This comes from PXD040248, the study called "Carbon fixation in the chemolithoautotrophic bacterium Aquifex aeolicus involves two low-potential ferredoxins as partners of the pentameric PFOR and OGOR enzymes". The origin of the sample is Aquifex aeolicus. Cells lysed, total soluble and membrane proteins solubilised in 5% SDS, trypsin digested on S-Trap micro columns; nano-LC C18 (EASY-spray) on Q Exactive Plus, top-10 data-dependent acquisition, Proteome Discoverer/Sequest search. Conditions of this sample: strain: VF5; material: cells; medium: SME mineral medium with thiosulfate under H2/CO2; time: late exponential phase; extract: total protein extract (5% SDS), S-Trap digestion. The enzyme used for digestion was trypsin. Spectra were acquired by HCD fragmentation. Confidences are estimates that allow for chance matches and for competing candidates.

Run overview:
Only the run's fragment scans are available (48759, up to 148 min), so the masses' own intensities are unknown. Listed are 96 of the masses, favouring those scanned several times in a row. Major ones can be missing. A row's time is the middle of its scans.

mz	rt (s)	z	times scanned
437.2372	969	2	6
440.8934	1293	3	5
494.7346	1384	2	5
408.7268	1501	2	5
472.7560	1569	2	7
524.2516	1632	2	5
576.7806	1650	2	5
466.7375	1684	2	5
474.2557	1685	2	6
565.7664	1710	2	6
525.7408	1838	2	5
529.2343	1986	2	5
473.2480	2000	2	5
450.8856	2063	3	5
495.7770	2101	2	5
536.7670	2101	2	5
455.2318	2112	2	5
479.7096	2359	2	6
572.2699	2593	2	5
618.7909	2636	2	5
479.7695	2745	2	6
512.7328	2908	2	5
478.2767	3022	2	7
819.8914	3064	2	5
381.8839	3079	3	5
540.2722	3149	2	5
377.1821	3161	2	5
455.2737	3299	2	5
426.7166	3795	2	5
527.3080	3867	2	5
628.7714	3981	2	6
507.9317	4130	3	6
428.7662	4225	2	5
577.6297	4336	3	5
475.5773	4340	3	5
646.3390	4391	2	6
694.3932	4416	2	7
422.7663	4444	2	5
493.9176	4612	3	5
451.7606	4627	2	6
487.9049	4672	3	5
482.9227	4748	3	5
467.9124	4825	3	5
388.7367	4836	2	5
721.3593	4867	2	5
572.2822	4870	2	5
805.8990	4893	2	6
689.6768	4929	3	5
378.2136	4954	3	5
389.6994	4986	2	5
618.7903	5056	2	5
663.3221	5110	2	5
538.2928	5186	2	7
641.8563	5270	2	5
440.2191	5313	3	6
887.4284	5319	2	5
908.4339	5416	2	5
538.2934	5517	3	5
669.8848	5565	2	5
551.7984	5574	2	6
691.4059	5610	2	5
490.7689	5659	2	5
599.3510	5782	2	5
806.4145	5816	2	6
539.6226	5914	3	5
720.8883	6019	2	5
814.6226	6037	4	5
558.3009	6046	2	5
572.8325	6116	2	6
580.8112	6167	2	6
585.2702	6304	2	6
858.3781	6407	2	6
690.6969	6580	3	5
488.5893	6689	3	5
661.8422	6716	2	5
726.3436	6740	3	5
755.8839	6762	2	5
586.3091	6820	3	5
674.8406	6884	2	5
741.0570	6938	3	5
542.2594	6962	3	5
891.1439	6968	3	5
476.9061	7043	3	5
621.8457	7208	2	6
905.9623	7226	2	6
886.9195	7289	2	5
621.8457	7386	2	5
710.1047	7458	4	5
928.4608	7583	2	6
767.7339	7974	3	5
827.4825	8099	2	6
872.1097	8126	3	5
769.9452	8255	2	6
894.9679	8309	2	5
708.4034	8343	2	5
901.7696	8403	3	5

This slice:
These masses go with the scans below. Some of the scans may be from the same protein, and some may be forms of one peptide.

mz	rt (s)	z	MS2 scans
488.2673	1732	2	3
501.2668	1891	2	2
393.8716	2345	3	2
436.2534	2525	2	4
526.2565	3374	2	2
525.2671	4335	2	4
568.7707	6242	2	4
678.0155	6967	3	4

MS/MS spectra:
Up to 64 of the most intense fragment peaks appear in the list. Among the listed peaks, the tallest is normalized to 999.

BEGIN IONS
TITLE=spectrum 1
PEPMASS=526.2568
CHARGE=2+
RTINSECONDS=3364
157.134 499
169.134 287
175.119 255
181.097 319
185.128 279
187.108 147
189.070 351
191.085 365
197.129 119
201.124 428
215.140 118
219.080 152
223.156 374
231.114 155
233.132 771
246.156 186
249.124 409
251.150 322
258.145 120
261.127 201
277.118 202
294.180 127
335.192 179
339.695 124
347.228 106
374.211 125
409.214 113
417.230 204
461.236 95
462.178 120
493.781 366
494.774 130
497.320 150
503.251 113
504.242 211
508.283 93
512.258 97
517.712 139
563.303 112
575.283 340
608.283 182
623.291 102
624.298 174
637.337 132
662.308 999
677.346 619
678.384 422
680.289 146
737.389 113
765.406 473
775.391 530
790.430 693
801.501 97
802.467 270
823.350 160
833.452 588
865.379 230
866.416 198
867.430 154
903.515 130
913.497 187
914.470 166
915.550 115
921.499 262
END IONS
Peak annotations: 175.119 is y(1) | 246.156 is y(2) | 504.242 is y(4) | 575.283 is y(5) | 662.308 is y(6) | 775.391 is y(7) | 277.118 is b(2) | 249.124 is a(2)
Best match: EFLSAEEAR 0.99
Probably mixed in: M[Oxidation]LINVESTK [z=2] - 261.127 is b(2) | 335.192 is y(3) | 374.211 is b(3) | 563.303 is y(5) | 677.346 is y(6) | 790.430 is y(7) | 903.515 is y(8)

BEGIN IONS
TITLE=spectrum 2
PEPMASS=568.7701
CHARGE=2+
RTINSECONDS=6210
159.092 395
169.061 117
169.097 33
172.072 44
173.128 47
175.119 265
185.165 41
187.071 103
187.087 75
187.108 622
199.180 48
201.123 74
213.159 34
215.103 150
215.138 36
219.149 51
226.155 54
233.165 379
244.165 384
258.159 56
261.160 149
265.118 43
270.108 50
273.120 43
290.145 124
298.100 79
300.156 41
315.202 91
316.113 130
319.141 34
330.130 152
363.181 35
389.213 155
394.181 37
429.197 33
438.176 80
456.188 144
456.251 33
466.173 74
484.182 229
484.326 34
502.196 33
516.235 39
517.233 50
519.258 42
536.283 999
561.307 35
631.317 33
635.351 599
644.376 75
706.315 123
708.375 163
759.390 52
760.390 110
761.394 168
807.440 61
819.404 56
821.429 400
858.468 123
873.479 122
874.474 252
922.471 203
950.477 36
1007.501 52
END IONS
Peak annotations: 175.119 is y(1) | 290.145 is y(2) | 389.213 is y(3) | 536.283 is y(4) | 635.351 is y(5) | 821.429 is y(6) | 950.477 is y(7) | 1007.501 is y(8) | 187.071 is b(2) | 316.113 is b(3) | 502.196 is b(4) | 273.120 is y(2)-NH3 | 519.258 is y(4)-NH3 | 169.061 is b(2)-H2O | 298.100 is b(3)-H2O | 484.182 is b(4)-H2O | 187.108 is int(VD-CO) | 215.103 is int(VD) | 159.092 is imm W
Best match: EGEWVFVDR 0.99

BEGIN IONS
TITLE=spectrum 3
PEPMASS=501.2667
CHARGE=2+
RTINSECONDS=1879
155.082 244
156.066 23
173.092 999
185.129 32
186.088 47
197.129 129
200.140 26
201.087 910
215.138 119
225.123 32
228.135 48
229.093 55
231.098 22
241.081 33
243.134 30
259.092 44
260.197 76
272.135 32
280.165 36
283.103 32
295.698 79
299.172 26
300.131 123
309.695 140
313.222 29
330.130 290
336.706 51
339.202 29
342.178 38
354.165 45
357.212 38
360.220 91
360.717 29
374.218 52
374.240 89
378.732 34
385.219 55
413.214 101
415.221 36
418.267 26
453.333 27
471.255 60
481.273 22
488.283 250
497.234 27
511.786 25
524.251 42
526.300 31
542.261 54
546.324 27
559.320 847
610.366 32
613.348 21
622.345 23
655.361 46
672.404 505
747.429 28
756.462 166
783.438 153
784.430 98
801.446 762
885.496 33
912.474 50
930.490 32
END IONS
Peak annotations: 260.197 is y(2) | 374.240 is y(3) | 488.283 is y(4) | 559.320 is y(5) | 280.165 is y(5)++ | 672.404 is y(6) | 336.706 is y(6)++ | 801.446 is y(7) | 930.490 is y(8) | 201.087 is b(2) | 330.130 is b(3) | 357.212 is y(3)-NH3 | 471.255 is y(4)-NH3 | 783.438 is y(7)-H2O | 912.474 is y(8)-H2O | 173.092 is a(2) | 185.129 is int(IA) | 186.088 is int(AN) | 200.140 is int(NI-CO) | 215.138 is int(EI-CO) | 225.123 is int(EI-H2O) | 228.135 is int(NI) | 229.093 is int(NN) | 231.098 is int(EE-CO) | 241.081 is int(EE-H2O) | 243.134 is int(EI) | 259.092 is int(EE) | 299.172 is int(IAN) | 300.131 is int(ANN) | 342.178 is int(NNI) | 413.214 is int(IANN)
Best match: AEEIANNIK 0.99
Probably mixed in: RKPVHEPLQTGIK [z=3] - 418.267 is y(4) | 546.324 is y(5) | 747.429 is b(6) | 756.462 is y(7)

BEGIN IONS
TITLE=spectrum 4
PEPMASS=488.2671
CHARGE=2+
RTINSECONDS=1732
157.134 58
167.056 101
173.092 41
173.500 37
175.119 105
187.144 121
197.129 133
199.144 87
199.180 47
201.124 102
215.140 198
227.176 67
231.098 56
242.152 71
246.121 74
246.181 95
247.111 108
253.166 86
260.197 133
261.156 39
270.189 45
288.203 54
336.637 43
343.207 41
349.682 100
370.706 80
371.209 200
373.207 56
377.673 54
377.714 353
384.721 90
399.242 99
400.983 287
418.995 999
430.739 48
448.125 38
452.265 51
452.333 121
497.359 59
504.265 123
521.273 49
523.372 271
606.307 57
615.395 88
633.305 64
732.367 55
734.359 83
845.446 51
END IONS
Peak annotations: no ion series assigned
Best match: unidentified

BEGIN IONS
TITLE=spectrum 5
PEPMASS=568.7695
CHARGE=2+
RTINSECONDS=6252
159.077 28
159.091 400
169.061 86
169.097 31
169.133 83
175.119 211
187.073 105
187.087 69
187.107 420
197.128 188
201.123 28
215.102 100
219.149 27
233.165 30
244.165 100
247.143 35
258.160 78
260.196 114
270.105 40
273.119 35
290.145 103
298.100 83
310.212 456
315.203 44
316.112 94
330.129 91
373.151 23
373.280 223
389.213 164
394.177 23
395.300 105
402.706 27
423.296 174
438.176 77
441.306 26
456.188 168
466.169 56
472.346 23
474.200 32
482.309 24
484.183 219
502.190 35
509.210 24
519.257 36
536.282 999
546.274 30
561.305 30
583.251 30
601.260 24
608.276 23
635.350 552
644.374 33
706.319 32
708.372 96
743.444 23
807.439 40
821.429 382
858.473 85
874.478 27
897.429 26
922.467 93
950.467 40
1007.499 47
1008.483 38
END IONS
Same precursor as scan 2. Recurring here: that scan's y(1), y(2), y(3), y(4), y(5), y(6), y(7) and y(8).
Peak annotations: 175.119 is y(1) | 290.145 is y(2) | 389.213 is y(3) | 536.282 is y(4) | 635.350 is y(5) | 821.429 is y(6) | 950.467 is y(7) | 1007.499 is y(8) | 187.073 is b(2) | 316.112 is b(3) | 502.190 is b(4) | 601.260 is b(5) | 273.119 is y(2)-NH3 | 519.257 is y(4)-NH3 | 402.706 is y(6)-NH3++ | 169.061 is b(2)-H2O | 298.100 is b(3)-H2O | 484.183 is b(4)-H2O | 583.251 is b(5)-H2O | 159.077 is a(2) | 474.200 is a(4) | 219.149 is int(VF-CO) | 247.143 is int(VF) | 373.151 is int(GEW) | 159.091 is imm W
Best match: EGEWVFVDR 0.99
Probably mixed in: DVDVFM[Oxidation]VAPK [z=2] - 215.102 is b(2) | 244.165 is y(2) | 315.203 is y(3) | 330.129 is b(3) | 561.305 is y(5) | 708.372 is y(6) | 807.439 is y(7) | 922.467 is y(8)

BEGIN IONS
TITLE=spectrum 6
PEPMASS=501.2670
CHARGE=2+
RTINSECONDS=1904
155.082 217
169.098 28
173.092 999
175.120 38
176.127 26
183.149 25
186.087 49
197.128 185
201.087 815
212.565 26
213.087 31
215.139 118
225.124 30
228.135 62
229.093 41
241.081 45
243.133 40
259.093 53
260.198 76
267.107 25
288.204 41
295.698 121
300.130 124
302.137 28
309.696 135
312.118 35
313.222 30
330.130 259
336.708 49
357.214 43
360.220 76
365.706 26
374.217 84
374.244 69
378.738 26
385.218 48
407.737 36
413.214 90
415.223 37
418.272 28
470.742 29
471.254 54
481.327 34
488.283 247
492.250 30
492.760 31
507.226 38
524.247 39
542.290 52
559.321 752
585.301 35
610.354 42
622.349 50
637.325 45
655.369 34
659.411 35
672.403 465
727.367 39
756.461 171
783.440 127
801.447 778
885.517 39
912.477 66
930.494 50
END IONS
The same precursor as scan 3 and at about the same time. Shared peaks include that scan's y(2), y(3), y(4), y(5), y(6), y(6)++, y(7) and y(8).
Peak annotations: 260.198 is y(2) | 374.244 is y(3) | 488.283 is y(4) | 559.321 is y(5) | 672.403 is y(6) | 336.708 is y(6)++ | 801.447 is y(7) | 930.494 is y(8) | 201.087 is b(2) | 330.130 is b(3) | 357.214 is y(3)-NH3 | 471.254 is y(4)-NH3 | 542.290 is y(5)-NH3 | 783.440 is y(7)-H2O | 912.477 is y(8)-H2O | 312.118 is b(3)-H2O | 173.092 is a(2) | 302.137 is a(3) | 186.087 is int(AN) | 215.139 is int(EI-CO) | 225.124 is int(EI-H2O) | 228.135 is int(NI) | 229.093 is int(NN) | 241.081 is int(EE-H2O) | 243.133 is int(EI) | 259.093 is int(EE) | 300.130 is int(ANN) | 413.214 is int(IANN)
Best match: AEEIANNIK 0.99

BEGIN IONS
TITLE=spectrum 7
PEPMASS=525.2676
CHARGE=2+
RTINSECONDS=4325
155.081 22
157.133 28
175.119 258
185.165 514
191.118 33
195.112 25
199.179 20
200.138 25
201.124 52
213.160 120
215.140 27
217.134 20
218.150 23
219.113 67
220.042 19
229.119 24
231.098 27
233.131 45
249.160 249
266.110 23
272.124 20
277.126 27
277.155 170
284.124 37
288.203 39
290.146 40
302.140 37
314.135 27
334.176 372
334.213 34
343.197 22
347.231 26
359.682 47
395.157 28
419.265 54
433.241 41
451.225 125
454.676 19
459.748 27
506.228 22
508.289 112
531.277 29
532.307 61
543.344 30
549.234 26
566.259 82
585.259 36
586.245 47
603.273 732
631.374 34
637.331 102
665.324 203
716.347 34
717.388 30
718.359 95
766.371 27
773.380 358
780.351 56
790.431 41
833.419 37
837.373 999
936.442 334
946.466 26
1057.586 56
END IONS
Peak annotations: 175.119 is y(1) | 290.146 is y(2) | 603.273 is y(5) | 302.140 is y(5)++ | 773.380 is y(7) | 936.442 is y(8) | 277.155 is b(2) | 334.176 is b(3) | 585.259 is y(5)-H2O | 586.245 is y(5)-NH3 | 249.160 is a(2) | 314.135 is int(PSE)
Best match: LYGIPSEDR 0.99
Probably mixed in: IVGDVDFER [z=2] - 213.160 is b(2) | 566.259 is y(4) | 665.324 is y(5) | 780.351 is y(6) | 837.373 is y(7)

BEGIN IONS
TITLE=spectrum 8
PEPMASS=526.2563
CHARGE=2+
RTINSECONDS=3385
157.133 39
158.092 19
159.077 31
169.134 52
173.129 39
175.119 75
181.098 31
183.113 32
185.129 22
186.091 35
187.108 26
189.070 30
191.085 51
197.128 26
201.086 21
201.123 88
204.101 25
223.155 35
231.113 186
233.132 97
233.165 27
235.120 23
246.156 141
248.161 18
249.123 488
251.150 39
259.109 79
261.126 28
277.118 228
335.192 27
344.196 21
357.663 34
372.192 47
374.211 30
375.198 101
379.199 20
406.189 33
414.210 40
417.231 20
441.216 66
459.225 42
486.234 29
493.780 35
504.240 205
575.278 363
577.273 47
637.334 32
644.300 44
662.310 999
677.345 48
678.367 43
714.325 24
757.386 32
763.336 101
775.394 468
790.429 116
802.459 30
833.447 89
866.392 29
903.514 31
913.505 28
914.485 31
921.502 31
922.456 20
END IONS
The same precursor as scan 1 and at about the same time. Recurring here: scan 1's b(2), y(1), y(2), y(4), y(5), y(6) and y(7).
Peak annotations: 175.119 is y(1) | 246.156 is y(2) | 375.198 is y(3) | 504.240 is y(4) | 575.278 is y(5) | 662.310 is y(6) | 775.394 is y(7) | 922.456 is y(8) | 277.118 is b(2) | 158.092 is y(1)-NH3 | 486.234 is y(4)-H2O | 644.300 is y(6)-H2O | 757.386 is y(7)-H2O | 379.199 is y(7)-H2O++ | 259.109 is b(2)-H2O | 372.192 is b(3)-H2O | 459.225 is b(4)-H2O | 249.123 is a(2) | 159.077 is int(SA) | 173.129 is int(LS-CO) | 183.113 is int(LS-H2O) | 201.086 is int(AE) | 201.123 is int(LS)
Best match: EFLSAEEAR 0.99
Probably mixed in: M[Oxidation]LINVESTK [z=2] - 248.161 is y(2) | 261.126 is b(2) | 335.192 is y(3) | 374.211 is b(3) | 677.345 is y(6) | 790.429 is y(7) | 903.514 is y(8)

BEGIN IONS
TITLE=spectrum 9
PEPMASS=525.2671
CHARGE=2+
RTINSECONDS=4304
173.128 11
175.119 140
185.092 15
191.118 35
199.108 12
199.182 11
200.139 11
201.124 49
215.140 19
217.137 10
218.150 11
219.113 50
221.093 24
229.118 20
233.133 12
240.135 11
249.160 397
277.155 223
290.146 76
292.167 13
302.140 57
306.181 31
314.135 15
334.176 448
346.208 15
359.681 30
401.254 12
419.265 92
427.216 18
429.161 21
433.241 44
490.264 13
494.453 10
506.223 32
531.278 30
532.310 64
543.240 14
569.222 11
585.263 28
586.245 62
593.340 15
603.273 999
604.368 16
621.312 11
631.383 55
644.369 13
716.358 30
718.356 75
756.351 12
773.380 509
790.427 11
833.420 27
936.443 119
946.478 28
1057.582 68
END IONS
Same precursor as scan 7 and at about the same time. The peaks in common include that scan's b(2), b(3), y(1), y(2), y(5), y(5)++, y(7) and y(8).
Peak annotations: 175.119 is y(1) | 290.146 is y(2) | 506.223 is y(4) | 603.273 is y(5) | 302.140 is y(5)++ | 716.358 is y(6) | 773.380 is y(7) | 936.443 is y(8) | 277.155 is b(2) | 334.176 is b(3) | 585.263 is y(5)-H2O | 586.245 is y(5)-NH3 | 756.351 is y(7)-NH3 | 249.160 is a(2) | 306.181 is a(3) | 185.092 is int(PS) | 221.093 is int(YG) | 314.135 is int(PSE) | 427.216 is int(IPSE) | 429.161 is int(PSED)
Best match: LYGIPSEDR 0.99

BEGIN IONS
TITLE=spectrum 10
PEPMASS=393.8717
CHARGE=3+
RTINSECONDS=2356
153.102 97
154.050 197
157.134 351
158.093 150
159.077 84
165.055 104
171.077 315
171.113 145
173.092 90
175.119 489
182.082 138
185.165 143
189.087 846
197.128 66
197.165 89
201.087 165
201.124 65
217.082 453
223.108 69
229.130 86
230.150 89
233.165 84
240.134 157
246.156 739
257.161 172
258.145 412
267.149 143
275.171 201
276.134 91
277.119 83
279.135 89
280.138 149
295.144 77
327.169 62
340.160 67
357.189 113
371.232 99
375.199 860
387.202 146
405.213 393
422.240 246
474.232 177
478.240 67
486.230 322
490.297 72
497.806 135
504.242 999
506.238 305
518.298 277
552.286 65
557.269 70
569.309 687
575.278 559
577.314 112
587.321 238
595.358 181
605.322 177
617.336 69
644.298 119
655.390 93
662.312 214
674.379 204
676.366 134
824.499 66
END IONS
Against scan 1, the neutral mass is about 128.09 Da heavier. Recurring here: that scan's y(1), y(2), y(4), y(5) and y(6). Shifted by that mass: that scan's b(2) to 405.213 (b(3) here).
Peak annotations: 175.119 is y(1) | 246.156 is y(2) | 375.199 is y(3) | 504.242 is y(4) | 575.278 is y(5) | 662.312 is y(6) | 258.145 is b(2) | 405.213 is b(3) | 518.298 is b(4) | 676.366 is b(6) | 158.093 is y(1)-NH3 | 229.130 is y(2)-NH3 | 357.189 is y(3)-H2O | 486.230 is y(4)-H2O | 557.269 is y(5)-H2O | 279.135 is y(5)-H2O++ | 644.298 is y(6)-H2O | 240.134 is b(2)-H2O | 387.202 is b(3)-H2O | 587.321 is b(5)-H2O | 230.150 is a(2) | 159.077 is int(SA) | 173.092 is int(AE-CO) | 201.087 is int(AE) | 201.124 is int(LS) | 277.119 is int(EF)
Best match: KEFLSAEEAR 0.99

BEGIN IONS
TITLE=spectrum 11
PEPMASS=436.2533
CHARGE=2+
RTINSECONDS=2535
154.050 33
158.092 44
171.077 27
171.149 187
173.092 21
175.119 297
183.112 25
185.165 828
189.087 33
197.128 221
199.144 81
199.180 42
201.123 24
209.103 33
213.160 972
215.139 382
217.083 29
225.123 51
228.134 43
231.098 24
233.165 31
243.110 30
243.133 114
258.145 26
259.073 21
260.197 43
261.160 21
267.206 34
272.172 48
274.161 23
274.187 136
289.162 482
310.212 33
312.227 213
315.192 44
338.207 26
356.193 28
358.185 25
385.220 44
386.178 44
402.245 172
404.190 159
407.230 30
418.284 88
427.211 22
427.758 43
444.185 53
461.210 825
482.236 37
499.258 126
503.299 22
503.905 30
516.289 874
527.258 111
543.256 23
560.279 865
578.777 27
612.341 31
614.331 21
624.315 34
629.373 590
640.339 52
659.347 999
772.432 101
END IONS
Peak annotations: 175.119 is y(1) | 274.187 is y(2) | 402.245 is y(3) | 516.289 is y(4) | 629.373 is y(5) | 315.192 is y(5)++ | 243.133 is b(2) | 158.092 is y(1)-NH3 | 385.220 is y(3)-NH3 | 499.258 is y(4)-NH3 | 612.341 is y(5)-NH3 | 225.123 is b(2)-H2O | 338.207 is b(3)-H2O | 215.139 is a(2) | 356.193 is int(INQ)
Best match: ELINQVR 0.99

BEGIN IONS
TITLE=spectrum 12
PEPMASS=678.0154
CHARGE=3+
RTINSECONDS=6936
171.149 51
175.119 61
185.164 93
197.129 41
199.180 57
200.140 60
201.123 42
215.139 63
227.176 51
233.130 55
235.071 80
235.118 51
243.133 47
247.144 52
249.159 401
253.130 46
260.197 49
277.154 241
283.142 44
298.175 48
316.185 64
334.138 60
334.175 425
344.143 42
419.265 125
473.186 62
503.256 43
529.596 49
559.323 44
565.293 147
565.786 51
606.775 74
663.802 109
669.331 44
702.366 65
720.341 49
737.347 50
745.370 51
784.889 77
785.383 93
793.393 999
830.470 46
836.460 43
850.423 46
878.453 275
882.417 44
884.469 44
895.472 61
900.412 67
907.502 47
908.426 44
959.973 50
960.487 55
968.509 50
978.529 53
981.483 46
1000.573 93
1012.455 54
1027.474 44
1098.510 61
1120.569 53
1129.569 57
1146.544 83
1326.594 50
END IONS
Against scan 7, this peptide measures about 982.50 Da heavier. The peaks in common include scan 7's b(2) and b(3). Moved by the same mass, divided by the ion's charge: that scan's y(5)++ to 793.393 (y(14)++ here).
Peak annotations: 260.197 is y(2) | 559.323 is y(5) | 793.393 is y(14)++ | 878.453 is y(16)++ | 959.973 is y(17)++ | 277.154 is b(2) | 334.175 is b(3) | 249.159 is a(2) | 215.139 is int(EI-CO) | 243.133 is int(EI) | 298.175 is int(IPS)
Best match: LYGIPSEDRAEEIANNIK 0.90

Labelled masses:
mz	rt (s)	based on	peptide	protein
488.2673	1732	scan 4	not assigned	-
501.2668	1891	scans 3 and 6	AEEIANNIK	aq_2134
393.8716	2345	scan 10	KEFLSAEEAR	aq_2134
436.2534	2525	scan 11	ELINQVR	aq_2134
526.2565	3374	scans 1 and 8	EFLSAEEAR	aq_2134
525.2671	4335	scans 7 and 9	LYGIPSEDR	aq_2134
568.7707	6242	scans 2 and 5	EGEWVFVDR	aq_2134
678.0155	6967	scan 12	LYGIPSEDRAEEIANNIK	aq_2134

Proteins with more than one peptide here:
- Scans 1, 2, 3, 5, 6, 7, 8, 9, 10, 11 and 12: 7 peptides of Uncharacterized protein aq_2134 (aq_2134, O67892). These scans cover residues 12-38, 43-52 and 57-63 of its 123 residues.